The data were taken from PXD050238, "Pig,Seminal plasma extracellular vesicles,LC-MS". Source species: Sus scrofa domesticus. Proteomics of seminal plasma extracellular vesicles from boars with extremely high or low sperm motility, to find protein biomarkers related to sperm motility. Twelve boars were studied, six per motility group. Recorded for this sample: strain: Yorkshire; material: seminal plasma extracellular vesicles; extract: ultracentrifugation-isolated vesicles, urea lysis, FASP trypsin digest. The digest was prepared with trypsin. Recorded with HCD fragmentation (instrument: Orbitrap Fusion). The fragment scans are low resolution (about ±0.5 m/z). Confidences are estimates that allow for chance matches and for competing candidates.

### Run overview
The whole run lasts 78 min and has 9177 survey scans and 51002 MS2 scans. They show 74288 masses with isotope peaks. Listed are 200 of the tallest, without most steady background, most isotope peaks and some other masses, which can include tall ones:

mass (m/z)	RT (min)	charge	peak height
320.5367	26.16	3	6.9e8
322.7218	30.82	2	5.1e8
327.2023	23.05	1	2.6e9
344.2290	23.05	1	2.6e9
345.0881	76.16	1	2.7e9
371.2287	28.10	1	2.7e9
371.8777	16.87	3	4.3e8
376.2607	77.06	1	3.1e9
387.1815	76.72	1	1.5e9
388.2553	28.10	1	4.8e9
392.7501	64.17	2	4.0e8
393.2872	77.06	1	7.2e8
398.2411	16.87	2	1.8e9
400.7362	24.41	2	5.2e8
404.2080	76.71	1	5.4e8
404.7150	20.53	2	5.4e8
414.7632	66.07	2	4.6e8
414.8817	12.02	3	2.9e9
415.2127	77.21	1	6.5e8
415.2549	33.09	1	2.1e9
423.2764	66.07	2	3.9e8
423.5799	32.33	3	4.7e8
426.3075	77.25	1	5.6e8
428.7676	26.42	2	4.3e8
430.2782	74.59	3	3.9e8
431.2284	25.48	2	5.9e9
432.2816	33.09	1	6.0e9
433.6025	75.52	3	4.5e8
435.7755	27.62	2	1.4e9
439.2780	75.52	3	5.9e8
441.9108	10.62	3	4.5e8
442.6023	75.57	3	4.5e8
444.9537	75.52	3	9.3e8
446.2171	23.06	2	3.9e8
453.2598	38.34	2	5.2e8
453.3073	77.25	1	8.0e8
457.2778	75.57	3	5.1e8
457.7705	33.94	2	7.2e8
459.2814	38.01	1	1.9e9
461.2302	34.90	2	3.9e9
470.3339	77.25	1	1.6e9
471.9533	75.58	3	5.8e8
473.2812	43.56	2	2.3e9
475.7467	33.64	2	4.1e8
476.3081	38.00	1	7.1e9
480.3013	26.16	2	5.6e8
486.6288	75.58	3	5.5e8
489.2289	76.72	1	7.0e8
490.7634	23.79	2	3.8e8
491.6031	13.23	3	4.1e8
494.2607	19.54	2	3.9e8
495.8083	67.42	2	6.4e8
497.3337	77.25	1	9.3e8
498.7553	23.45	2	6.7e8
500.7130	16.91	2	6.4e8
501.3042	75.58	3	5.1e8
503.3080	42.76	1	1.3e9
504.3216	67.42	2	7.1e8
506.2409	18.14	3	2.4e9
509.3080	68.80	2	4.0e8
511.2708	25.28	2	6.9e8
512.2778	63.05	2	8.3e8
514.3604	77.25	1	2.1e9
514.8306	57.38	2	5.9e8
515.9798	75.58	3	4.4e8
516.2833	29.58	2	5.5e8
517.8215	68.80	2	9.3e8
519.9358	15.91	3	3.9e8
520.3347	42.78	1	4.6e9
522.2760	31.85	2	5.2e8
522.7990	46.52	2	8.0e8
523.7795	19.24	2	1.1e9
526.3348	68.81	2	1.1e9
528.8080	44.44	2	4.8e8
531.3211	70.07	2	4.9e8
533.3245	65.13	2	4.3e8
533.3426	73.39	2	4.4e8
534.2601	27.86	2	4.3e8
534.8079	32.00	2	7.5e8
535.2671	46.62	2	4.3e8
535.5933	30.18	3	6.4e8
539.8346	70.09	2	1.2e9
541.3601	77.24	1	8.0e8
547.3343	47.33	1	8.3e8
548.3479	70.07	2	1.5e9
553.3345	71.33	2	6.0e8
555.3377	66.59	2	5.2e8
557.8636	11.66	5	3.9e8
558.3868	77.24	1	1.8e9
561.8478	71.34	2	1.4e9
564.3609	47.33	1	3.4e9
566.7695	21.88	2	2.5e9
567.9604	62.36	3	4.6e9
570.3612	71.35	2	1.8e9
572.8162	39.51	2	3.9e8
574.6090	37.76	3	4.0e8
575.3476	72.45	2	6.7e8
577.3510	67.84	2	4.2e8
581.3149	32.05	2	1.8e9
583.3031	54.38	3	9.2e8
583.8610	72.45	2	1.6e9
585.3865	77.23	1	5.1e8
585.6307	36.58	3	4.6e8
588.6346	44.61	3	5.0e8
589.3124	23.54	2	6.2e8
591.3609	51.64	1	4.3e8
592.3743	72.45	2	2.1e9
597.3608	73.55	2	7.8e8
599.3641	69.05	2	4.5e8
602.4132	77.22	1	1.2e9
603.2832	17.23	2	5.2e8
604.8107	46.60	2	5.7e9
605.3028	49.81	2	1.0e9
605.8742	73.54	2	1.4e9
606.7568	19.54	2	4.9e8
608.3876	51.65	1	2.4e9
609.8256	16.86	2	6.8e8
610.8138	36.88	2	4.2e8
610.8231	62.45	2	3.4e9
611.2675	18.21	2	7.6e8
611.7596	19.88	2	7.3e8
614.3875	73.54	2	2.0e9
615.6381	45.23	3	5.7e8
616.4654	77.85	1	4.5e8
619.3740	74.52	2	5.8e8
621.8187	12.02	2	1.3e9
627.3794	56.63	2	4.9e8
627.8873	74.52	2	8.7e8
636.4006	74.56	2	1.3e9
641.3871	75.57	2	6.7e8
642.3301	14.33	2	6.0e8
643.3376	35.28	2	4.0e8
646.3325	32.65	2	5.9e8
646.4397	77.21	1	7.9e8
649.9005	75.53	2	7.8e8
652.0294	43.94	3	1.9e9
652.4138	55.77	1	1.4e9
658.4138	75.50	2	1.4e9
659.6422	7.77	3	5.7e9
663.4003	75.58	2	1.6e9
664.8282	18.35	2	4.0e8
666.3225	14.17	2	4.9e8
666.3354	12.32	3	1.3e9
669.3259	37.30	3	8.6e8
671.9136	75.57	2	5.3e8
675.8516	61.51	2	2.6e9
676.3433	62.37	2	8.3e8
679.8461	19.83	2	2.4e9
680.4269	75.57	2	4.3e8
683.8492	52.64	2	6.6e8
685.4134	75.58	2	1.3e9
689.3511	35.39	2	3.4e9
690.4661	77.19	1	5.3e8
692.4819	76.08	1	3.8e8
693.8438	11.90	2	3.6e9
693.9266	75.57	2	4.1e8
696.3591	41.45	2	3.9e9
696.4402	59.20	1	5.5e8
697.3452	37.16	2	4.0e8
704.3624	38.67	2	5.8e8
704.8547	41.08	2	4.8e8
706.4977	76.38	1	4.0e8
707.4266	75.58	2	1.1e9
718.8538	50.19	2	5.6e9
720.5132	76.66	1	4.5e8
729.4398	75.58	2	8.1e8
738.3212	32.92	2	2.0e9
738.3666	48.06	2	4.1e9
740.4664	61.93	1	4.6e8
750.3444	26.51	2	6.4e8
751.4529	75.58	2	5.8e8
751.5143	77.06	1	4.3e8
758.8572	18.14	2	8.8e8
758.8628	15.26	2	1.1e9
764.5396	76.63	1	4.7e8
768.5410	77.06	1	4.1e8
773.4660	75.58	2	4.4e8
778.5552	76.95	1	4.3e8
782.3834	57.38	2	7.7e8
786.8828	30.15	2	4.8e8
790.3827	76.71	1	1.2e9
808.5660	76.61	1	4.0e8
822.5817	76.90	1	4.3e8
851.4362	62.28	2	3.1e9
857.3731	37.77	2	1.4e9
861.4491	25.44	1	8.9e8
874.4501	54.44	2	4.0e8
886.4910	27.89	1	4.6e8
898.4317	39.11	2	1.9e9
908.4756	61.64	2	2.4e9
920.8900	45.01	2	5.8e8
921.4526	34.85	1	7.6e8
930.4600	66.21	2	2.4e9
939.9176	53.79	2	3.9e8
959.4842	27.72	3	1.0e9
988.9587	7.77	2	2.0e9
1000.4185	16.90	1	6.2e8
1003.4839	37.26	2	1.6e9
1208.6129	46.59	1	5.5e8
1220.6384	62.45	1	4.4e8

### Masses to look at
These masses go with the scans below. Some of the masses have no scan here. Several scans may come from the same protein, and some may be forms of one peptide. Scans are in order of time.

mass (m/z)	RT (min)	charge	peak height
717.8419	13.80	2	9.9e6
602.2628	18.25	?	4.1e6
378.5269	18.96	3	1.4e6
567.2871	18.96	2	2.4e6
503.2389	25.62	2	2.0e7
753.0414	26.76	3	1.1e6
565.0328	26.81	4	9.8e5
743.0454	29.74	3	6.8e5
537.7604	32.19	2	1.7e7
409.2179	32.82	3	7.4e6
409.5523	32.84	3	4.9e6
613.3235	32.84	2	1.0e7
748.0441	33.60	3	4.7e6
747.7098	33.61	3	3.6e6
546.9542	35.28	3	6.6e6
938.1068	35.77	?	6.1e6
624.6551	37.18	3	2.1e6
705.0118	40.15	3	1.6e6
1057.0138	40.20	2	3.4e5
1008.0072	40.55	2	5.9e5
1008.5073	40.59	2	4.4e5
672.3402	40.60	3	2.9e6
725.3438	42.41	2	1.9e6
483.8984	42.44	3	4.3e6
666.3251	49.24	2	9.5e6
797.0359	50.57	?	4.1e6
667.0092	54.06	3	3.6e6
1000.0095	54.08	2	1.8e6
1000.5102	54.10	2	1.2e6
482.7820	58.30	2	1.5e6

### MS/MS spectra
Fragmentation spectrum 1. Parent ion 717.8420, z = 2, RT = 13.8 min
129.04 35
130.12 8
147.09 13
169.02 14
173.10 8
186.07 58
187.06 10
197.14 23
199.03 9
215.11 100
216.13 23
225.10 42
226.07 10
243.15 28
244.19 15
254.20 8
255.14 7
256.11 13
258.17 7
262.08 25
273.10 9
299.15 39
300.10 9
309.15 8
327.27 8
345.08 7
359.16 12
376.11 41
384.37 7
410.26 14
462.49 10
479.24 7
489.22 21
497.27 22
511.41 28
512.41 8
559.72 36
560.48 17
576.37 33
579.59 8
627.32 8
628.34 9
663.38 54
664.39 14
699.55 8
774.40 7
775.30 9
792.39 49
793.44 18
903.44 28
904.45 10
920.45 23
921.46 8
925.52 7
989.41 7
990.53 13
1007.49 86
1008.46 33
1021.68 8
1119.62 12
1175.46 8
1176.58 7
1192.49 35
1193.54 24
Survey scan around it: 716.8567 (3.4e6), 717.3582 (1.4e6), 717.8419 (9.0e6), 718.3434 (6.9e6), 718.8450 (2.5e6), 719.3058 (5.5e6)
Suggested sequence: ELGQSQESSLNDK (high, 99%)
Protein: Na(+)/H(+) exchange regulatory cofactor NHE-RF3 (PDZK1, A0A4X1SL02)
Explained peaks: {"147.09": "y1", "262.08": "y2", "376.11": "y3", "489.22": "y4", "576.37": "y5", "663.38": "y6", "792.39": "y7", "920.45": "y8", "1007.49": "y9", "1192.49": "y11", "243.15": "b2", "129.04": "y1-H2O", "359.16": "y3-NH3", "774.40": "y7-H2O", "903.44": "y8-NH3", "989.41": "y9-H2O", "225.10": "b2-H2O", "410.26": "b4-H2O", "497.27": "b5-H2O", "215.11": "a2", "664.39": "y6 13C", "793.44": "y7 13C", "904.45": "y8-NH3 13C", "921.46": "y8 13C", "1008.46": "y9 13C", "1193.54": "y11 13C"}

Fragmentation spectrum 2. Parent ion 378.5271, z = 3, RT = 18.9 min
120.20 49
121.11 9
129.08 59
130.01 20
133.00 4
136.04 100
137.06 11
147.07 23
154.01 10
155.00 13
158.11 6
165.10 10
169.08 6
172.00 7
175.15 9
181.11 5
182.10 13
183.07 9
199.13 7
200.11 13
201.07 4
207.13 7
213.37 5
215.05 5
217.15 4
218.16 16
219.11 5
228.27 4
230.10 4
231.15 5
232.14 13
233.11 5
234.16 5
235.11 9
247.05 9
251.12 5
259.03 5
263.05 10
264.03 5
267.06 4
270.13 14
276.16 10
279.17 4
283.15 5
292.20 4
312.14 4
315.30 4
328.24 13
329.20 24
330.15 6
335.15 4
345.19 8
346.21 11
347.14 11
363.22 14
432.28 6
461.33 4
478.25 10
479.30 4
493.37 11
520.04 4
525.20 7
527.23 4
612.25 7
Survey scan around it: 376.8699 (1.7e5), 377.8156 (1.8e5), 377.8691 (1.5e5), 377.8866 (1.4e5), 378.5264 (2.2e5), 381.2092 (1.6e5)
Suggested sequence: KAYDYFQAK (high, 99%)
Protein: Na(+)/H(+) exchange regulatory cofactor NHE-RF3 (PDZK1, A0A4X1SL02)
Explained peaks: {"147.07": "y1", "218.16": "y2", "346.21": "y3", "493.37": "y4", "247.05": "y4²⁺", "200.11": "b2", "363.22": "b3", "478.25": "b4", "129.08": "y1-H2O", "328.24": "y3-H2O", "345.19": "b3-H2O", "182.10": "b2-H2O or b3²⁺", "120.20": "imm. F", "136.04": "imm. Y"}

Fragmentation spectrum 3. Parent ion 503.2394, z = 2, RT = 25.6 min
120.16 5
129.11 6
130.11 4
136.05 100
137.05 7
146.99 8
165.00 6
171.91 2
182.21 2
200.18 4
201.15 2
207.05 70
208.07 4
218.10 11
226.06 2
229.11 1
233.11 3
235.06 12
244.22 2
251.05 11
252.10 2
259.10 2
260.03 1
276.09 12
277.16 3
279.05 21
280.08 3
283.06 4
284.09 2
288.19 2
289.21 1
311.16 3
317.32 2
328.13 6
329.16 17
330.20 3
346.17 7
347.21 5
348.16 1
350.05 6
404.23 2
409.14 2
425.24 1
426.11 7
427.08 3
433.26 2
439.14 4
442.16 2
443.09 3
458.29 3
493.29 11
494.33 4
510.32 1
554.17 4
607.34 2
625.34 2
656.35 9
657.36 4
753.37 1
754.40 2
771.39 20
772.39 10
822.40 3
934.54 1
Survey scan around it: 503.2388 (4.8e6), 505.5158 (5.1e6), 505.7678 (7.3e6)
Compared with scan 2, this peptide measures about 128.10 Da lighter. Shared peaks include scan 2's y1, y2, y3 and y4. Shifted by that mass: scan 2's b3 to 235.06 (b2 here), b4 to 350.05 (b3 here).
Suggested sequence: AYDYFQAK (high, 99%)
Protein: Na(+)/H(+) exchange regulatory cofactor NHE-RF3 (PDZK1, A0A4X1SL02)
Explained peaks: {"146.99": "y1", "218.10": "y2", "346.17": "y3", "493.29": "y4", "656.35": "y5", "771.39": "y6", "235.06": "b2", "350.05": "b3", "129.11": "y1-H2O", "200.18": "y2-H2O", "328.13": "y3-H2O", "207.05": "a2", "329.16": "y3-NH3 or y5²⁺", "120.16": "imm. F", "136.05": "imm. Y", "657.36": "y5 13C", "772.39": "y6 13C"}

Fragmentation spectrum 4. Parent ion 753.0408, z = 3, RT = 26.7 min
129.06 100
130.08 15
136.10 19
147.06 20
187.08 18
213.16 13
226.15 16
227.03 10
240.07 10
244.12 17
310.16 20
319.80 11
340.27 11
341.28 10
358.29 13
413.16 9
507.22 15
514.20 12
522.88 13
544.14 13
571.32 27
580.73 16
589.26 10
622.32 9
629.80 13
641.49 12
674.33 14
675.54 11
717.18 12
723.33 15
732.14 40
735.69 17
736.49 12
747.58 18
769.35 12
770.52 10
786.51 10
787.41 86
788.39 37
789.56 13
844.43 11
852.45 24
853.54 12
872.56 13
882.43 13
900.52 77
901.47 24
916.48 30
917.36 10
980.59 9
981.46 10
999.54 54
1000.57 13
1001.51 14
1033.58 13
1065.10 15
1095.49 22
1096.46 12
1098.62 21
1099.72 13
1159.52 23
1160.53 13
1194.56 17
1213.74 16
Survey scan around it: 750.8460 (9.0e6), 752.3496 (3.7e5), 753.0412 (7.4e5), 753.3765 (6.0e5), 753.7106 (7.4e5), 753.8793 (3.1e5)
Suggested sequence: KGGDQTSLLVVDKETDNM[Oxidation]YK (high, 99%)
Protein: Na(+)/H(+) exchange regulatory cofactor NHE-RF3 (PDZK1, A0A4X1SL02)
Explained peaks: {"147.06": "y1", "310.16": "y2", "571.32": "y4", "916.48": "y7", "1159.52": "y9", "629.80": "y10²⁺", "1065.10": "y19²⁺", "358.29": "b4", "674.33": "b7", "900.52": "b9", "999.54": "b10", "1098.62": "b11", "1213.74": "b12", "786.51": "b15²⁺", "844.43": "b16²⁺", "129.06": "y1-H2O", "226.15": "b3-NH3", "522.88": "y8²⁺ or y13-H2O³⁺", "769.35": "y6-H2O or b8-H2O", "787.41": "b8 or y6", "136.10": "imm. Y", "901.47": "b9 13C", "917.36": "y7 13C", "1000.57": "b10 13C", "1099.72": "b11 13C", "1160.53": "y9 13C"}

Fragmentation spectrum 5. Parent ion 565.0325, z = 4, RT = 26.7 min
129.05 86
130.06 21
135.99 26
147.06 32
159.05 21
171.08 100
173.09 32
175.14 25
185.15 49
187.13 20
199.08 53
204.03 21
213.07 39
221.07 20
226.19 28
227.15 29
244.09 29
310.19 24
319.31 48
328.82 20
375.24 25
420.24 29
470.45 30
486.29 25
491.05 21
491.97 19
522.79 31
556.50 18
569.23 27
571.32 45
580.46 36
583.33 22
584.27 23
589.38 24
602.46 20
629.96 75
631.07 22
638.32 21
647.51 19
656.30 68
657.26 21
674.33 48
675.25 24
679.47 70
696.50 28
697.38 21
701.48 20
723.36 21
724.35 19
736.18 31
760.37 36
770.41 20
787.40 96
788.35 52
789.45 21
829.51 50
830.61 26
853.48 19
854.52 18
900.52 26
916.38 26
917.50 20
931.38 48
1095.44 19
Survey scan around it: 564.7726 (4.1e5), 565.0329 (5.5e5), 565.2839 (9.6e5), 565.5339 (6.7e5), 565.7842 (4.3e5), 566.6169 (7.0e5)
The same neutral mass as scan 4, at another charge and at about the same time. Recurring here: that scan's b7, b9, y1, y2, y4, y7 and y10²⁺.
Suggested sequence: KGGDQTSLLVVDKETDNM[Oxidation]YK (high, 99%)
Protein: Na(+)/H(+) exchange regulatory cofactor NHE-RF3 (PDZK1, A0A4X1SL02)
Explained peaks: {"147.06": "y1", "310.19": "y2", "571.32": "y4", "916.38": "y7", "580.46": "y9²⁺", "629.96": "y10²⁺", "679.47": "y11²⁺", "486.29": "b5", "674.33": "b7", "900.52": "b9", "129.05": "y1-H2O", "226.19": "b3-NH3", "569.23": "b6-H2O", "656.30": "b7-H2O", "522.79": "y8²⁺ or y13-H2O³⁺", "736.18": "b14²⁺ or y12²⁺", "770.41": "b8-NH3 or y6-NH3", "787.40": "y6 or b8", "135.99": "imm. Y", "657.26": "b7-H2O 13C", "675.25": "b7 13C"}

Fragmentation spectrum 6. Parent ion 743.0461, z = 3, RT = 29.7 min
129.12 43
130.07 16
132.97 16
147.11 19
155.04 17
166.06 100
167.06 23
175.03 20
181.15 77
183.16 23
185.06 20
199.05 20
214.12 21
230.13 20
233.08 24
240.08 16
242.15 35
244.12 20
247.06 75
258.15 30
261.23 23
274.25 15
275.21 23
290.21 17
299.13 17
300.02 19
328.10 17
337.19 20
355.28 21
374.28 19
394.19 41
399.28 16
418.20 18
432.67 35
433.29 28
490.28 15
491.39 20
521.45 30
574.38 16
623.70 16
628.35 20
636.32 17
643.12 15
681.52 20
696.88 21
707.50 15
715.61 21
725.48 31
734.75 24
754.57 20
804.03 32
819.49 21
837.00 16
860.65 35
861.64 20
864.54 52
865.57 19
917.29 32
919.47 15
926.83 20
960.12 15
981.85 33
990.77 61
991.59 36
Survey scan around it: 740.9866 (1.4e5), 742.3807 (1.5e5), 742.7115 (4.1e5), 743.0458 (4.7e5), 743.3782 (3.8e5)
Suggested sequence: VM[Oxidation]FLLVDKETDKYHSEQK at M+1 (high, 99%)
Protein: Na(+)/H(+) exchange regulatory cofactor NHE-RF3 (PDZK1, A0A4X1SL02)
Explained peaks: {"147.11": "y1", "275.21": "y2", "491.39": "y4", "628.35": "y5", "919.47": "y7", "696.88": "y11²⁺", "754.57": "y12²⁺", "804.03": "y13²⁺", "860.65": "y14²⁺", "917.29": "y15²⁺", "990.77": "y16²⁺", "247.06": "b2", "394.19": "b3", "129.12": "y1-H2O"}

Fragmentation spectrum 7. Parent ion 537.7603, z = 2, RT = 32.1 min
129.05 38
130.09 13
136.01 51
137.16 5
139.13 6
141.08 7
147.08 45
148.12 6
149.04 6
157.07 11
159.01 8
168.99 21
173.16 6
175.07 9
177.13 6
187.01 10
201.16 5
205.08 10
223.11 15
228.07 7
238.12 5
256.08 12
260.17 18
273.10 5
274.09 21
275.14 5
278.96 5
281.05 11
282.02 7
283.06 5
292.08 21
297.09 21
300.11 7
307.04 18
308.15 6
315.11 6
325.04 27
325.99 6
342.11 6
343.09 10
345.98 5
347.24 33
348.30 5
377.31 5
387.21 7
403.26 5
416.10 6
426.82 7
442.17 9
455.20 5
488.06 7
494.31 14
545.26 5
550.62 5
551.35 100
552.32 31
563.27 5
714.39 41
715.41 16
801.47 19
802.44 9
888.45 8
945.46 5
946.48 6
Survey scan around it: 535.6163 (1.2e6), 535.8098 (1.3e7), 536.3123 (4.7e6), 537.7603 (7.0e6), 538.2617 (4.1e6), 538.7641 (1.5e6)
Suggested sequence: EGSSYGFSLK (high, 99%)
Protein: Na(+)/H(+) exchange regulatory cofactor NHE-RF3 (PDZK1, A0A4X1SL02)
Explained peaks: {"147.08": "y1", "260.17": "y2", "347.24": "y3", "494.31": "y4", "551.35": "y5", "714.39": "y6", "801.47": "y7", "888.45": "y8", "945.46": "y9", "187.01": "b2", "274.09": "b3", "129.05": "y1-H2O", "168.99": "b2-H2O", "256.08": "b3-H2O", "343.09": "b4-H2O", "563.27": "b6-H2O", "159.01": "a2", "136.01": "imm. Y", "552.32": "y5 13C", "715.41": "y6 13C", "802.44": "y7 13C"}

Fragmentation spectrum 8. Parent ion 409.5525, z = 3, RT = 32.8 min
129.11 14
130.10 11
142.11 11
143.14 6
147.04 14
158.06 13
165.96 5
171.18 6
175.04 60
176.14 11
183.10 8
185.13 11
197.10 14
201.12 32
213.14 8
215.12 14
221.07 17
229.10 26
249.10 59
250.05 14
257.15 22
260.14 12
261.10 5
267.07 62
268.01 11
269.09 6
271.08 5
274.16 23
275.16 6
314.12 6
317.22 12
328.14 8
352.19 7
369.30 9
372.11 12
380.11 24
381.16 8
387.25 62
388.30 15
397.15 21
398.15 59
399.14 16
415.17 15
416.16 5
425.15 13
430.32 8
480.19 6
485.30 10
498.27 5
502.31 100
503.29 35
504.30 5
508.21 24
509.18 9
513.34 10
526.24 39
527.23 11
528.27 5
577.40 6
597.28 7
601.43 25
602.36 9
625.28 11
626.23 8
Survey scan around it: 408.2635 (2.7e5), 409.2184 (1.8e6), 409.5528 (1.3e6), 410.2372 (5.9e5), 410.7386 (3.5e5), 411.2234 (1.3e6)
Suggested sequence: EHMQVVDLVR at M+1 (high, 99%)
Protein: Na(+)/H(+) exchange regulatory cofactor NHE-RF3 (PDZK1, A0A4X1SL02)
Explained peaks: {"175.04": "y1", "274.16": "y2", "387.25": "y3", "502.31": "y4", "601.43": "y5", "480.19": "y8²⁺", "267.07": "b2", "398.15": "b3", "625.28": "b5", "158.06": "y1-NH3", "257.15": "y2-NH3", "369.30": "y3-H2O", "485.30": "y4-NH3", "249.10": "b2-H2O", "380.11": "b3-H2O", "508.21": "b4-H2O", "526.24": "b4 or b9²⁺", "381.16": "b3-H2O 13C", "388.30": "y3 13C", "399.14": "b3 13C", "503.29": "y4 13C", "602.36": "y5 13C"}

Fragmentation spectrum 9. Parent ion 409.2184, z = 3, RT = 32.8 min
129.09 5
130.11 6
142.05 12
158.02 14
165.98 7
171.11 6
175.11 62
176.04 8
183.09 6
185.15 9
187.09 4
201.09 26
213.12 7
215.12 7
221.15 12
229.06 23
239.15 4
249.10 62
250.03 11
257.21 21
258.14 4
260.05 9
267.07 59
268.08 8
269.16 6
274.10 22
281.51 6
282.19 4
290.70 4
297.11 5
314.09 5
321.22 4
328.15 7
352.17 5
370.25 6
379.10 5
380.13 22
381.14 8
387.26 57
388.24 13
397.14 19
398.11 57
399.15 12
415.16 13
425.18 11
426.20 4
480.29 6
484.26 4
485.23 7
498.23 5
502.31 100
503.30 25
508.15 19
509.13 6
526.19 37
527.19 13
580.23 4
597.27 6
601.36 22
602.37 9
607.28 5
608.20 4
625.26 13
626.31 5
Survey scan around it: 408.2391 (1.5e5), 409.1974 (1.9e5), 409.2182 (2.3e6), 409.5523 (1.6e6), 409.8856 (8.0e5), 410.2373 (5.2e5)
Suggested sequence: EHMQVVDLVR (high, 99%)
Protein: Na(+)/H(+) exchange regulatory cofactor NHE-RF3 (PDZK1, A0A4X1SL02)
Explained peaks: {"175.11": "y1", "274.10": "y2", "387.26": "y3", "502.31": "y4", "601.36": "y5", "480.29": "y8²⁺", "267.07": "b2", "398.11": "b3", "526.19": "b4", "625.26": "b5", "484.26": "y4-H2O", "485.23": "y4-NH3", "249.10": "b2-H2O", "380.13": "b3-H2O", "508.15": "b4-H2O", "607.28": "b5-H2O", "239.15": "a2", "381.14": "b3-H2O 13C", "388.24": "y3 13C", "399.15": "b3 13C", "503.30": "y4 13C", "527.19": "b4 13C", "602.37": "y5 13C", "626.31": "b5 13C"}

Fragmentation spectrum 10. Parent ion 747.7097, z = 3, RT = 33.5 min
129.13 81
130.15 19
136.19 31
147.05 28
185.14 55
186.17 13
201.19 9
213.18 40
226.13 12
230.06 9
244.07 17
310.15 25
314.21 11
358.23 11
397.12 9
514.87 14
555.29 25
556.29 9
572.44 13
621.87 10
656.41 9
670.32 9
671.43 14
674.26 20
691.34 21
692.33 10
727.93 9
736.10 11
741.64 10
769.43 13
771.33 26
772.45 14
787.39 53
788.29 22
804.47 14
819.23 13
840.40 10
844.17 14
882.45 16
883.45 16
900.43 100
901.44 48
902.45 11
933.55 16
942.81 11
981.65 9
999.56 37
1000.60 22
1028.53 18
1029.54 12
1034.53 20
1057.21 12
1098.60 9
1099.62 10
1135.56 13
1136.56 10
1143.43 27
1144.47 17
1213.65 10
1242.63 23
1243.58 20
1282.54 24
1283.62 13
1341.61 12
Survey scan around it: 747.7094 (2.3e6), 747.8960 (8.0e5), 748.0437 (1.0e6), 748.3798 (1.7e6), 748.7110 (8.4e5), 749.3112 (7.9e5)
Against scan 4, the neutral mass is about 15.99 Da lighter. Shared peaks include that scan's b4, b7, b10, b11, b12, b16²⁺, y1 and y2. Moved by the same mass, divided by the ion's charge: scan 4's y4 to 555.29, y9 to 1143.43, y10²⁺ to 621.87, y19²⁺ to 1057.21.
Suggested sequence: KGGDQTSLLVVDKETDNMYK (high, 99%)
Protein: Na(+)/H(+) exchange regulatory cofactor NHE-RF3 (PDZK1, A0A4X1SL02)
Explained peaks: {"147.05": "y1", "310.15": "y2", "555.29": "y4", "670.32": "y5", "771.33": "y6", "514.87": "y8²⁺", "1143.43": "y9", "572.44": "y9²⁺", "1242.63": "y10", "621.87": "y10²⁺", "1341.61": "y11", "727.93": "y12²⁺", "942.81": "y16²⁺", "1057.21": "y19²⁺", "358.23": "b4", "674.26": "b7", "787.39": "b8", "999.56": "b10", "1098.60": "b11", "1213.65": "b12", "736.10": "b14²⁺", "844.17": "b16²⁺", "129.13": "y1-H2O", "226.13": "b3-NH3", "769.43": "b8-H2O", "671.43": "y11²⁺ or b13²⁺", "882.45": "b9-H2O or y7-H2O", "900.43": "b9 or y7", "1028.53": "y8 or y18²⁺", "136.19": "imm. Y", "556.29": "y4 13C", "772.45": "y6 13C", "788.29": "b8 13C", "1000.60": "b10 13C", "1144.47": "y9 13C", "1243.58": "y10 13C"}

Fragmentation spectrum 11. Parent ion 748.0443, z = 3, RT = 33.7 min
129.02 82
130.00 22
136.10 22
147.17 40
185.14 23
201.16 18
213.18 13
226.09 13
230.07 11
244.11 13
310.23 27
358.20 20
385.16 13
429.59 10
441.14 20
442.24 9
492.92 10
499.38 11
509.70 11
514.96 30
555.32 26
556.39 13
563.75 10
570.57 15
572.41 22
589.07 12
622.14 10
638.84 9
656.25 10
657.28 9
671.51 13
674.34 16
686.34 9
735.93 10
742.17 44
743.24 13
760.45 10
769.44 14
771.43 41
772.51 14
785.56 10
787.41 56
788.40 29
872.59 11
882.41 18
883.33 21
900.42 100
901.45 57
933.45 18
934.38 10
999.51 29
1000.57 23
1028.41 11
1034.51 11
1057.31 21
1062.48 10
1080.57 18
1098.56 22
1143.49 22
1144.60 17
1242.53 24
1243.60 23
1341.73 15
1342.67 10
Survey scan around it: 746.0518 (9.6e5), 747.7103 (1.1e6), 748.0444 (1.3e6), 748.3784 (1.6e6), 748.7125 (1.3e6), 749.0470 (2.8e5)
Suggested sequence: KGGDQTSLLVVDKETDNMYK at M+1 (high, 99%)
Protein: Na(+)/H(+) exchange regulatory cofactor NHE-RF3 (PDZK1, A0A4X1SL02)
Explained peaks: {"147.17": "y1", "310.23": "y2", "441.14": "y3", "555.32": "y4", "771.43": "y6", "900.42": "y7", "1028.41": "y8", "514.96": "y8²⁺", "1143.49": "y9", "572.41": "y9²⁺", "1242.53": "y10", "622.14": "y10²⁺", "686.34": "y18³⁺", "1057.31": "y19²⁺", "358.20": "b4", "674.34": "b7", "787.41": "b8", "999.51": "b10", "1098.56": "b11", "735.93": "b14²⁺", "129.02": "y1-H2O", "883.33": "y7-NH3", "226.09": "b3-NH3", "656.25": "b7-H2O", "769.44": "b8-H2O", "671.51": "y11²⁺ or b13²⁺", "882.41": "y7-H2O or b9-H2O", "1341.73": "b13 or y11", "136.10": "imm. Y", "556.39": "y4 13C", "772.51": "y6 13C", "788.40": "b8 13C", "901.45": "y7 13C", "1000.57": "b10 13C", "1144.60": "y9 13C", "1243.60": "y10 13C"}

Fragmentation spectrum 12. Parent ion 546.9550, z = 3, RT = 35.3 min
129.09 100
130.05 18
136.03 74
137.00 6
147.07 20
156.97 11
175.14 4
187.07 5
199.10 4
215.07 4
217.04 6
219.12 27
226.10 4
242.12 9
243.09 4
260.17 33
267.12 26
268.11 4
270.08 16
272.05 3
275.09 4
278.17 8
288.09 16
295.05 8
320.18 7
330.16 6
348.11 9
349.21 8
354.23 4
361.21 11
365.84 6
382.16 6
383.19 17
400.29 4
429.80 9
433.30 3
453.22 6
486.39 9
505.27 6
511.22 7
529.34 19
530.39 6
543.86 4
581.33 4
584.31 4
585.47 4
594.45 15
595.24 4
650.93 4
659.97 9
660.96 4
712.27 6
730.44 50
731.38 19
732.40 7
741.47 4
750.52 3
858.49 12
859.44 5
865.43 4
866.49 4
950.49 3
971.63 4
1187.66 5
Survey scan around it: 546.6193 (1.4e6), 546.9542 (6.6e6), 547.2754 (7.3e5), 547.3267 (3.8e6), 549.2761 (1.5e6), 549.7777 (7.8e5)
Suggested sequence: GVYMTDIKPQGVAMK at M+1 (high, 99%)
Protein: Na(+)/H(+) exchange regulatory cofactor NHE-RF3 (PDZK1, A0A4X1SL02)
Explained peaks: {"147.07": "y1", "278.17": "y2", "175.14": "y3²⁺", "505.27": "y5", "730.44": "y7", "365.84": "y7²⁺", "858.49": "y8", "429.80": "y8²⁺", "971.63": "y9", "486.39": "y9²⁺", "543.86": "y10²⁺", "1187.66": "y11", "594.45": "y11²⁺", "659.97": "y12²⁺", "741.47": "y13²⁺", "156.97": "b2", "320.18": "b3", "260.17": "y2-H2O", "129.09": "a2 or y1-H2O", "136.03": "imm. Y", "731.38": "y7 13C", "859.44": "y8 13C"}

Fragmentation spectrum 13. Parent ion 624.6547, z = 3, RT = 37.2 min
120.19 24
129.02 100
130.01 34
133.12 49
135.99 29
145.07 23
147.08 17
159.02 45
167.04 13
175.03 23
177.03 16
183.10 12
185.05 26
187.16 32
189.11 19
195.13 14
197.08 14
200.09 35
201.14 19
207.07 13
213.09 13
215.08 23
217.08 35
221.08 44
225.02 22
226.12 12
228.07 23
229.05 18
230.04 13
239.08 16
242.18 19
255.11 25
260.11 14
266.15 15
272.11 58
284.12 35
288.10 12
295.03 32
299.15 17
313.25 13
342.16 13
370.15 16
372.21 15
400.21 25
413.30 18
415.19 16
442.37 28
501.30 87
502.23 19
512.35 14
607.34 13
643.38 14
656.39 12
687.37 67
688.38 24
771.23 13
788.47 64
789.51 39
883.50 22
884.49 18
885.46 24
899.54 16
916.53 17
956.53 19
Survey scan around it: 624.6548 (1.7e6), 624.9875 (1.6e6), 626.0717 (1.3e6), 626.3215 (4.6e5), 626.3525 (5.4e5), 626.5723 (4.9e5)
Suggested sequence: KLPSVMN[Deamidated]GGAQTWTQPR (fairly high, 90%)
Protein: Na(+)/H(+) exchange regulatory cofactor NHE-RF3 (PDZK1, A0A4X1SL02)
Explained peaks: {"175.03": "y1", "272.11": "y2", "400.21": "y3", "501.30": "y4", "687.37": "y5", "788.47": "y6", "916.53": "y7", "242.18": "b2", "656.39": "b6", "415.19": "b8²⁺", "885.46": "b9", "956.53": "b10", "255.11": "y2-NH3", "159.02": "imm. W", "502.23": "y4 13C", "688.38": "y5 13C", "789.51": "y6 13C"}

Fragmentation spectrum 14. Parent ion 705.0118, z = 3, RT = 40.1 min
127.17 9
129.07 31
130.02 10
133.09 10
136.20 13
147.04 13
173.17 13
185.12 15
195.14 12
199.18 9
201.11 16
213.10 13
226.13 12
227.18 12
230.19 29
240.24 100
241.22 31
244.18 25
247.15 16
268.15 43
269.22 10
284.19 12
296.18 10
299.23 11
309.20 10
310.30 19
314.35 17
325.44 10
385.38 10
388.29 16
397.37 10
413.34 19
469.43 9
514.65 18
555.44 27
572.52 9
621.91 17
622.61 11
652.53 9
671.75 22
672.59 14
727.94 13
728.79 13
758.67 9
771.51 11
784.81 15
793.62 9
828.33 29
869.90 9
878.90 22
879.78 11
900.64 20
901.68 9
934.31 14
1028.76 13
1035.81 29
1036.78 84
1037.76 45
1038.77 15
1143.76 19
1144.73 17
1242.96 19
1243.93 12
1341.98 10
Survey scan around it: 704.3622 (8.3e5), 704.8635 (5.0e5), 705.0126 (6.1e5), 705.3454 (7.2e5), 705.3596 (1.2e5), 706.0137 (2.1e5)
Compared with scan 10, this peptide measures about 128.09 Da lighter. Shared peaks include scan 10's y2, y4, y6, y9, y9²⁺, y10²⁺, y11 and y12²⁺. Moved by the same mass, divided by the ion's charge: that scan's b4 to 230.19 (b3 here), y16²⁺ to 878.90 (y15²⁺ here).
Suggested sequence: GGDQTSLLVVDKETDNMYK (high, 99%)
Protein: Na(+)/H(+) exchange regulatory cofactor NHE-RF3 (PDZK1, A0A4X1SL02)
Explained peaks: {"310.30": "y2", "555.44": "y4", "771.51": "y6", "900.64": "y7", "1143.76": "y9", "572.52": "y9²⁺", "621.91": "y10²⁺", "1341.98": "y11", "671.75": "y11²⁺", "727.94": "y12²⁺", "784.81": "y13²⁺", "878.90": "y15²⁺", "230.19": "b3", "652.53": "y5-H2O", "828.33": "y14²⁺ or b16-H2O²⁺", "1028.76": "y8 or y18²⁺", "136.20": "imm. Y", "901.68": "y7 13C", "1144.73": "y9 13C"}

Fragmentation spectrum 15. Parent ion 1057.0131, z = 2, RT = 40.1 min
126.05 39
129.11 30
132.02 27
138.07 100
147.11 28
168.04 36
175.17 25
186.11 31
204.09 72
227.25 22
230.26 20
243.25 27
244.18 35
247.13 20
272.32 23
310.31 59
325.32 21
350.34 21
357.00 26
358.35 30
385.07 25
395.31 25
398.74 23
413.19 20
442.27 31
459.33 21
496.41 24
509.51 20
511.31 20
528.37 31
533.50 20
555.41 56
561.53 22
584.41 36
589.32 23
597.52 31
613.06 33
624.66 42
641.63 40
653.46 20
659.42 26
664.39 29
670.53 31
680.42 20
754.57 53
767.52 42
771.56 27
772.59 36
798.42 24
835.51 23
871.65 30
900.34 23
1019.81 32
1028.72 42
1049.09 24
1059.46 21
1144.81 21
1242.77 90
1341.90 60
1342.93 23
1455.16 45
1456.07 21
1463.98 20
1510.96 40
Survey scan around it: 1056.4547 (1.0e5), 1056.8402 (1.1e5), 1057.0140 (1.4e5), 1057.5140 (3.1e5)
Same neutral mass as scan 14, in a different charge state and at about the same time. Recurring here: scan 14's b3, y2, y4, y6 and y11.
Suggested sequence: GGDQTSLLVVDKETDNMYK (high, 99%)
Protein: Na(+)/H(+) exchange regulatory cofactor NHE-RF3 (PDZK1, A0A4X1SL02)
Explained peaks: {"310.31": "y2", "555.41": "y4", "670.53": "y5", "771.56": "y6", "1028.72": "y8", "1242.77": "y10", "1341.90": "y11", "230.26": "b3", "358.35": "b4", "459.33": "b5", "659.42": "b7", "772.59": "b8", "871.65": "b9", "1342.93": "b13", "653.46": "y5-NH3", "442.27": "b5-NH3", "528.37": "b6-H2O", "754.57": "b8-H2O"}

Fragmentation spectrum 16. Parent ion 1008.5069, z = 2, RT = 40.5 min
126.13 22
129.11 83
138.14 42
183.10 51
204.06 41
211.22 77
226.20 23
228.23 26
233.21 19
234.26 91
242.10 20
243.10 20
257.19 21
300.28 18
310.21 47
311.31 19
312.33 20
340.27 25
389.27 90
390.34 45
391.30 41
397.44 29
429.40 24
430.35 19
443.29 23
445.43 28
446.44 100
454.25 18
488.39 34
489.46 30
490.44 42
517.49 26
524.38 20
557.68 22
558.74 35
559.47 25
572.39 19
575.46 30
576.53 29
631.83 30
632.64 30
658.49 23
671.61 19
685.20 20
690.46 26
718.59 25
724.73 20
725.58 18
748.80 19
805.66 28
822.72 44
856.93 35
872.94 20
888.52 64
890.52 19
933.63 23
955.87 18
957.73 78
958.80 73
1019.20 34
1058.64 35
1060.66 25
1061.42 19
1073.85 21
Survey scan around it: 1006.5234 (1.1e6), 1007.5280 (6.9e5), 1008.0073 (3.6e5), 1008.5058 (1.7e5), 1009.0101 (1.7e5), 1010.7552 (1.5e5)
Suggested sequence: KIPIVSSM[Oxidation]ADPLDDAPDSK at M+1 (medium, 65%)
Protein: Na(+)/H(+) exchange regulatory cofactor NHE-RF3 (PDZK1, A0A4X1SL02), if the peptide is right
Explained peaks: {"234.26": "y2", "446.44": "y4", "517.49": "y5", "632.64": "y6", "957.73": "y9", "572.39": "y11²⁺", "242.10": "b2", "1058.64": "b10", "129.11": "y1-H2O", "429.40": "y4-NH3"}

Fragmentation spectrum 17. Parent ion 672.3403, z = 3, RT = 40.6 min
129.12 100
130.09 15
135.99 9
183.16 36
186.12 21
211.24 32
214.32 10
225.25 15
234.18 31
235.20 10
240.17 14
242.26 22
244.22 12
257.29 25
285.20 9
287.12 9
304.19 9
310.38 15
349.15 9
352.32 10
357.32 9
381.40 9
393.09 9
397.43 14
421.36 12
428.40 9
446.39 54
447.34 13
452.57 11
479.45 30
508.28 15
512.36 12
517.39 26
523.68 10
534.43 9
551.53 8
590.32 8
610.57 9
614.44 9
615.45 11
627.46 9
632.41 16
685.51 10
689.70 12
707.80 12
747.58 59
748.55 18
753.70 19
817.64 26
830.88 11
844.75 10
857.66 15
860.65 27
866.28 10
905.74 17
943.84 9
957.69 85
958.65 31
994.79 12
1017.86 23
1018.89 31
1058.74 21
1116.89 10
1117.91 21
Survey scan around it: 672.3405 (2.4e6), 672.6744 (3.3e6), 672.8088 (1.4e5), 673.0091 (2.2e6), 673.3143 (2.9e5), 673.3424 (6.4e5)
Suggested sequence: KIPIVSSM[Oxidation]ADPLDDAPDSK (high, 99%)
Protein: Na(+)/H(+) exchange regulatory cofactor NHE-RF3 (PDZK1, A0A4X1SL02)
Explained peaks: {"234.18": "y2", "349.15": "y3", "446.39": "y4", "517.39": "y5", "632.41": "y6", "747.58": "y7", "860.65": "y8", "957.69": "y9", "479.45": "y9²⁺", "689.70": "y13²⁺", "242.26": "b2", "452.57": "b4", "551.53": "b5", "1058.74": "b10", "129.12": "y1-H2O", "614.44": "y6-H2O", "615.45": "y6-NH3", "225.25": "b2-NH3", "534.43": "b5-NH3", "214.32": "a2", "943.84": "b9 or y18²⁺", "447.34": "y4 13C", "748.55": "y7 13C", "958.65": "y9 13C"}

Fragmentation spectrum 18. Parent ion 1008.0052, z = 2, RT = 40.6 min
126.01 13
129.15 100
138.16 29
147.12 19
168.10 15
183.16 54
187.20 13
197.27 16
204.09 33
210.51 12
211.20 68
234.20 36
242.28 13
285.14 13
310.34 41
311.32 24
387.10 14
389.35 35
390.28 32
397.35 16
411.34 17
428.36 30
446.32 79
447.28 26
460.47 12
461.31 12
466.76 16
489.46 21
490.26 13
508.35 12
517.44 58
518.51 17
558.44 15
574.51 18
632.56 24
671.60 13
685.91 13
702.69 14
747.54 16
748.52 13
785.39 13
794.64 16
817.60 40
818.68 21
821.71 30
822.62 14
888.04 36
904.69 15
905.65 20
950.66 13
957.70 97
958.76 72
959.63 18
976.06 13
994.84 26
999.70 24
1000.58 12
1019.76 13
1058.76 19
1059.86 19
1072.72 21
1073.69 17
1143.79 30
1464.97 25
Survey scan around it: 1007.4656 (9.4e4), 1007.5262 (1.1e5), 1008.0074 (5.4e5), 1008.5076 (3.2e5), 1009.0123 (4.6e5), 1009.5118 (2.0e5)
Same neutral mass as scan 17, in a different charge state and at about the same time. Recurring here: that scan's b2, b10, y2, y4, y5, y6, y7 and y9.
Suggested sequence: KIPIVSSM[Oxidation]ADPLDDAPDSK (high, 99%)
Protein: Na(+)/H(+) exchange regulatory cofactor NHE-RF3 (PDZK1, A0A4X1SL02)
Explained peaks: {"147.12": "y1", "234.20": "y2", "446.32": "y4", "517.44": "y5", "632.56": "y6", "747.54": "y7", "957.70": "y9", "1072.72": "y10", "1143.79": "y11", "1464.97": "y14", "242.28": "b2", "1058.76": "b10", "428.36": "y4-H2O", "447.28": "y4 13C", "518.51": "y5 13C", "958.76": "y9 13C", "1073.69": "y10 13C"}

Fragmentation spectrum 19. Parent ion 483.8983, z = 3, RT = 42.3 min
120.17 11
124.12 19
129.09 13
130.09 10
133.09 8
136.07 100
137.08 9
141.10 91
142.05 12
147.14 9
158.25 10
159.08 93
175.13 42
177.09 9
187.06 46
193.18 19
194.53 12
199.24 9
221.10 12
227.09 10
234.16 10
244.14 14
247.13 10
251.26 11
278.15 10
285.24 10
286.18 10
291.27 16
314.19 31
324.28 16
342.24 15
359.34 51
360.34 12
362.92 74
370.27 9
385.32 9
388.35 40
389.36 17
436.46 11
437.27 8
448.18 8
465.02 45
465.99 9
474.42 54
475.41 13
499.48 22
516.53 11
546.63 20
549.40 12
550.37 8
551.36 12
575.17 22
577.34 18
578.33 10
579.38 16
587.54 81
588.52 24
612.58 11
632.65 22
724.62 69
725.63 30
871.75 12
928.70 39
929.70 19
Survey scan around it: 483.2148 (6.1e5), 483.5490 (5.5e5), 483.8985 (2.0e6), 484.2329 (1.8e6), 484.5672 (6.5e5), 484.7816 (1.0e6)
Suggested sequence: GEDGYGFHLN[Deamidated]AIR (high, 98%)
Protein: Na(+)/H(+) exchange regulatory cofactor NHE-RF3 (PDZK1, A0A4X1SL02)
Explained peaks: {"175.13": "y1", "474.42": "y4", "587.54": "y5", "724.62": "y6", "362.92": "y6²⁺", "871.75": "y7", "436.46": "y7²⁺", "928.70": "y8", "465.02": "y8²⁺", "575.17": "y10²⁺", "632.65": "y11²⁺", "187.06": "b2", "579.38": "b6", "158.25": "y1-NH3", "159.08": "a2", "359.34": "y3 or b4", "546.63": "y9²⁺ or b10²⁺", "120.17": "imm. F", "136.07": "imm. Y", "475.41": "y4 13C", "588.52": "y5 13C", "725.63": "y6 13C", "929.70": "y8 13C"}

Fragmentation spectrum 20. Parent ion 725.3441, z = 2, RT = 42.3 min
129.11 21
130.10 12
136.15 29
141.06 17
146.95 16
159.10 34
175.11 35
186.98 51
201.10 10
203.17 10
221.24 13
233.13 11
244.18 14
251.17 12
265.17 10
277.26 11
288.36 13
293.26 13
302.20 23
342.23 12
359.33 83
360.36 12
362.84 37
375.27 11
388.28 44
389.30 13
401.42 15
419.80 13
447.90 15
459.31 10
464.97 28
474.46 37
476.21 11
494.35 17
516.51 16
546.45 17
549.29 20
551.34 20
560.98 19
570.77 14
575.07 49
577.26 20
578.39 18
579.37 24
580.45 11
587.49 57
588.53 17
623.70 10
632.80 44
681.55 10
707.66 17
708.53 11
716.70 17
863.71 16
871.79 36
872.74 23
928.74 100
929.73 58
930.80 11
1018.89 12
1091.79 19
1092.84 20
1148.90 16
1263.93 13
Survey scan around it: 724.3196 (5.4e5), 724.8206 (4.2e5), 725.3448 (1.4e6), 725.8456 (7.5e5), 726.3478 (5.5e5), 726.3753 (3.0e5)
Same neutral mass as scan 19, at another charge and at about the same time. Recurring here: scan 19's y4, y5, y6²⁺, y7, y8, y8²⁺, y10²⁺ and y11²⁺.
Suggested sequence: GEDGYGFHLN[Deamidated]AIR (fairly high, 95%)
Protein: Na(+)/H(+) exchange regulatory cofactor NHE-RF3 (PDZK1, A0A4X1SL02)
Explained peaks: {"175.11": "y1", "288.36": "y2", "474.46": "y4", "587.49": "y5", "362.84": "y6²⁺", "871.79": "y7", "928.74": "y8", "464.97": "y8²⁺", "1091.79": "y9", "1148.90": "y10", "575.07": "y10²⁺", "1263.93": "y11", "632.80": "y11²⁺", "186.98": "b2", "302.20": "b3", "579.37": "b6", "159.10": "a2", "494.35": "a5", "359.33": "b4 or y3", "546.45": "y9²⁺ or b10²⁺", "716.70": "precursor-H2O²⁺", "136.15": "imm. Y", "580.45": "b6 13C", "588.53": "y5 13C", "872.74": "y7 13C", "929.73": "y8 13C"}

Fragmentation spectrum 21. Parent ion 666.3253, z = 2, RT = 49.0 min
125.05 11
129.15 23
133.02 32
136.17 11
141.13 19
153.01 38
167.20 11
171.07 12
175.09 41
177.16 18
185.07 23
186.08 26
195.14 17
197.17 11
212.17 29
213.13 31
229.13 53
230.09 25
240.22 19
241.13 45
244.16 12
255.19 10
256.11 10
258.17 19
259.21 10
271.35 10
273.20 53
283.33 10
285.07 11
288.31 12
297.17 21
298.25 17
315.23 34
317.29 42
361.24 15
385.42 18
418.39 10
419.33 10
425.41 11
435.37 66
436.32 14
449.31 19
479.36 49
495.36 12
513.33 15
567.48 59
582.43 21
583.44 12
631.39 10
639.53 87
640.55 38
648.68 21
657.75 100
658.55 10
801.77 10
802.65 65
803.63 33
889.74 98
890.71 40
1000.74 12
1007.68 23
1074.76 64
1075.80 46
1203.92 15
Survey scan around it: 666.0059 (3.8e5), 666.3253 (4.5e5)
Suggested sequence: QEGQSYGFFLR (high, 99%)
Protein: Na(+)/H(+) exchange regulatory cofactor NHE-RF3 (PDZK1, A0A4X1SL02)
Explained peaks: {"175.09": "y1", "288.31": "y2", "435.37": "y3", "582.43": "y4", "639.53": "y5", "802.65": "y6", "889.74": "y7", "1074.76": "y9", "1203.92": "y10", "258.17": "b2", "315.23": "b3", "271.35": "y2-NH3", "418.39": "y3-NH3", "240.22": "b2-H2O", "297.17": "b3-H2O", "425.41": "b4-H2O", "513.33": "b5-NH3", "657.75": "precursor-H2O²⁺", "136.17": "imm. Y", "436.32": "y3 13C", "640.55": "y5 13C", "803.63": "y6 13C", "890.71": "y7 13C", "1075.80": "y9 13C"}

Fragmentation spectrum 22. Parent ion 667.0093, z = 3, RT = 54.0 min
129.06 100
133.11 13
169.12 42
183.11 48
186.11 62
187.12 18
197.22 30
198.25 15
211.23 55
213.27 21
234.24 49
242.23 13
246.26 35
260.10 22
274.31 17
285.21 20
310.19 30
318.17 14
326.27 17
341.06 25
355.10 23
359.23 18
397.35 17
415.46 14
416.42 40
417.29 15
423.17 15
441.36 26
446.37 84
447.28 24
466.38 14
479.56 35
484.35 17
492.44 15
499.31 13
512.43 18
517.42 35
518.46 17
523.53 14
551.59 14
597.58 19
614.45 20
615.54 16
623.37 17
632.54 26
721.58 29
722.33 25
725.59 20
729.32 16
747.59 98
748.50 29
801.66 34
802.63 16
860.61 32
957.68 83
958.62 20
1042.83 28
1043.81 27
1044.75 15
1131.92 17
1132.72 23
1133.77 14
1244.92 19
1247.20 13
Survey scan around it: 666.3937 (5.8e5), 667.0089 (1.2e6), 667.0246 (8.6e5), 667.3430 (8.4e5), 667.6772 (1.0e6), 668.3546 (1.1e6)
Against scan 18, the neutral mass is about 15.99 Da lighter. The peaks in common include that scan's b2, y2, y4, y5, y6, y7 and y9. Shifted by that mass: scan 18's b10 to 1042.83.
Suggested sequence: KIPIVSSMADPLDDAPDSK (high, 99%)
Protein: Na(+)/H(+) exchange regulatory cofactor NHE-RF3 (PDZK1, A0A4X1SL02)
Explained peaks: {"234.24": "y2", "446.37": "y4", "517.42": "y5", "632.54": "y6", "747.59": "y7", "860.61": "y8", "957.68": "y9", "479.56": "y9²⁺", "242.23": "b2", "551.59": "b5", "725.59": "b7", "1042.83": "b10", "614.45": "y6-H2O", "447.28": "y4 13C", "748.50": "y7 13C", "958.62": "y9 13C"}

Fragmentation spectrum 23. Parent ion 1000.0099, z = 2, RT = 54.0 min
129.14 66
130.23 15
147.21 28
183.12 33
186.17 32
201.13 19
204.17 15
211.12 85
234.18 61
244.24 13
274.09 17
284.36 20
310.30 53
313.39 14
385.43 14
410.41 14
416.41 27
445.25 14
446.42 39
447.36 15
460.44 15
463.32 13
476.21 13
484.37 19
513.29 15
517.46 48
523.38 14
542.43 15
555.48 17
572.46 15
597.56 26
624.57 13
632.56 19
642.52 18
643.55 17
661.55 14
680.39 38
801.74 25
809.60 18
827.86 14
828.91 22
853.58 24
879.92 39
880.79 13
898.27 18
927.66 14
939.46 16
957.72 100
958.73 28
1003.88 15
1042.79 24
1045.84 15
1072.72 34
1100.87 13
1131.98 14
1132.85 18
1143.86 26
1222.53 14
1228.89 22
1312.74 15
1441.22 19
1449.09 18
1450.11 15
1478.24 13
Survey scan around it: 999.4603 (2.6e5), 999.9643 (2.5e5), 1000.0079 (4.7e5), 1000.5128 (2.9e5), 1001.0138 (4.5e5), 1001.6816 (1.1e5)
The same neutral mass as scan 22, at another charge and at about the same time. Recurring here: that scan's b10, y2, y4, y5, y6 and y9.
Suggested sequence: KIPIVSSMADPLDDAPDSK (high, 99%)
Protein: Na(+)/H(+) exchange regulatory cofactor NHE-RF3 (PDZK1, A0A4X1SL02)
Explained peaks: {"147.21": "y1", "234.18": "y2", "446.42": "y4", "517.46": "y5", "632.56": "y6", "957.72": "y9", "1072.72": "y10", "1143.86": "y11", "572.46": "y11²⁺", "927.66": "b9", "1042.79": "b10", "129.14": "y1-H2O", "447.36": "y4 13C", "958.73": "y9 13C"}

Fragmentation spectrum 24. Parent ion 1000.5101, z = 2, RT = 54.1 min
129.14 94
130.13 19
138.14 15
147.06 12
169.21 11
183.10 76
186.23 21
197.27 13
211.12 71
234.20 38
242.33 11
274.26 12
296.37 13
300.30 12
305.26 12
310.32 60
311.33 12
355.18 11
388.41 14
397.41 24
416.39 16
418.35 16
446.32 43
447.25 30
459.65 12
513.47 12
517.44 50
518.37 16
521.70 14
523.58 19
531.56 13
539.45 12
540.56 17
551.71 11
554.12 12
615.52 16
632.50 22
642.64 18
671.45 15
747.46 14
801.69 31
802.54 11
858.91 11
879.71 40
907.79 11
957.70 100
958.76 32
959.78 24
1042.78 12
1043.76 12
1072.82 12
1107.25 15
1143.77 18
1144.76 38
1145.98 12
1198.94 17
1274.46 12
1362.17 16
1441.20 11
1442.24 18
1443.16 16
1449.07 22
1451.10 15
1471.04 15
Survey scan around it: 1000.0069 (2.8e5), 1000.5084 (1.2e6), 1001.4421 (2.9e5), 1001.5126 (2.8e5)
Suggested sequence: KIPIVSSMADPLDDAPDSK at M+1 (high, 99%)
Protein: Na(+)/H(+) exchange regulatory cofactor NHE-RF3 (PDZK1, A0A4X1SL02)
Explained peaks: {"147.06": "y1", "234.20": "y2", "446.32": "y4", "517.44": "y5", "632.50": "y6", "747.46": "y7", "957.70": "y9", "1072.82": "y10", "1143.77": "y11", "879.71": "y17²⁺", "242.33": "b2", "551.71": "b5", "1042.78": "b10", "129.14": "y1-H2O", "615.52": "y6-NH3", "523.58": "a5", "518.37": "y5 13C", "958.76": "y9 13C"}

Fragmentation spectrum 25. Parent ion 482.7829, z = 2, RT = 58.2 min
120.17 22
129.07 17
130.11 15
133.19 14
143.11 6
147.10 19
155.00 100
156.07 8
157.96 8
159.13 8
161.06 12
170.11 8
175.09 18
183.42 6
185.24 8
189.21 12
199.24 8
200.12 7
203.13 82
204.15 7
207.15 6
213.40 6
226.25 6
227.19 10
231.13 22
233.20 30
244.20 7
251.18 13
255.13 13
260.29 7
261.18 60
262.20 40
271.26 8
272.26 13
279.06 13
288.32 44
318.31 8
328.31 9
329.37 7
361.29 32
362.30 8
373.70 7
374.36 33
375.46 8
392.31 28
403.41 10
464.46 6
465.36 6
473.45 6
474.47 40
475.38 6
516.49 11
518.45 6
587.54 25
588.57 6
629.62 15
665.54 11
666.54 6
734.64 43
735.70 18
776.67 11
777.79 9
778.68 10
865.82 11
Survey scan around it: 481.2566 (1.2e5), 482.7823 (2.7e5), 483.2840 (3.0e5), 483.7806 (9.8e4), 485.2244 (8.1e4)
Suggested sequence: VMFLLVDK (high, 99%)
Protein: Na(+)/H(+) exchange regulatory cofactor NHE-RF3 (PDZK1, A0A4X1SL02)
Explained peaks: {"147.10": "y1", "361.29": "y3", "587.54": "y5", "734.64": "y6", "231.13": "b2", "129.07": "y1-H2O", "244.20": "y2-H2O", "473.45": "b4-H2O", "203.13": "a2", "120.17": "imm. F", "362.30": "y3 13C", "588.57": "y5 13C", "735.70": "y6 13C"}

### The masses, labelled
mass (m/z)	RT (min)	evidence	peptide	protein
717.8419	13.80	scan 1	ELGQSQESSLNDK	PDZK1
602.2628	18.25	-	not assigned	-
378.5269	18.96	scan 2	KAYDYFQAK	PDZK1
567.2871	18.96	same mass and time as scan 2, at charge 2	KAYDYFQAK	PDZK1
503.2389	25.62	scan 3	AYDYFQAK	PDZK1
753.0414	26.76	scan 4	KGGDQTSLLVVDKETDNM[Oxidation]YK	PDZK1
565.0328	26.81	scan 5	KGGDQTSLLVVDKETDNM[Oxidation]YK	PDZK1
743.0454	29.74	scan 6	VM[Oxidation]FLLVDKETDKYHSEQK at M+1	PDZK1
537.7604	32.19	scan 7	EGSSYGFSLK	PDZK1
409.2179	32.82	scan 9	EHMQVVDLVR	PDZK1
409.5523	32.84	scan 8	EHMQVVDLVR at M+1	PDZK1
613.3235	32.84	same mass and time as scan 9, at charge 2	EHMQVVDLVR	PDZK1
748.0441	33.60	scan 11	KGGDQTSLLVVDKETDNMYK at M+1	PDZK1
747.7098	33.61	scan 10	KGGDQTSLLVVDKETDNMYK	PDZK1
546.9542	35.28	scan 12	GVYMTDIKPQGVAMK at M+1	PDZK1
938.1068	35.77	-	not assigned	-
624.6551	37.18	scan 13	KLPSVMN[Deamidated]GGAQTWTQPR	PDZK1
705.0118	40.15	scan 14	GGDQTSLLVVDKETDNMYK	PDZK1
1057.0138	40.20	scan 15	GGDQTSLLVVDKETDNMYK	PDZK1
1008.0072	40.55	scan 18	KIPIVSSM[Oxidation]ADPLDDAPDSK	PDZK1
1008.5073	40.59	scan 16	KIPIVSSM[Oxidation]ADPLDDAPDSK at M+1 (uncertain)	PDZK1, if the peptide is right
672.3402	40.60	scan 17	KIPIVSSM[Oxidation]ADPLDDAPDSK	PDZK1
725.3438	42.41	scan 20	GEDGYGFHLN[Deamidated]AIR	PDZK1
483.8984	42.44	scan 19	GEDGYGFHLN[Deamidated]AIR	PDZK1
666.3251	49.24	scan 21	QEGQSYGFFLR	PDZK1
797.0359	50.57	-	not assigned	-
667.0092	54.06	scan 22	KIPIVSSMADPLDDAPDSK	PDZK1
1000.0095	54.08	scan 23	KIPIVSSMADPLDDAPDSK	PDZK1
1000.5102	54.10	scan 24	KIPIVSSMADPLDDAPDSK at M+1	PDZK1
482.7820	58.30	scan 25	VMFLLVDK	PDZK1

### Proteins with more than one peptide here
- Scans 1, 2, 3, 4, 5, 6, 7, 8, 9, 10, 11, 12, 13, 14, 15, 17, 18, 19, 20, 21, 22, 23, 24 and 25: 14 peptides of Na(+)/H(+) exchange regulatory cofactor NHE-RF3 (PDZK1, A0A4X1SL02). These scans cover residues 32-42, 84-93, 121-150, 157-166, 173-187, 223-240, 326-345, 398-410 and 472-499 of its 533 residues. Scan 16 may belong here too.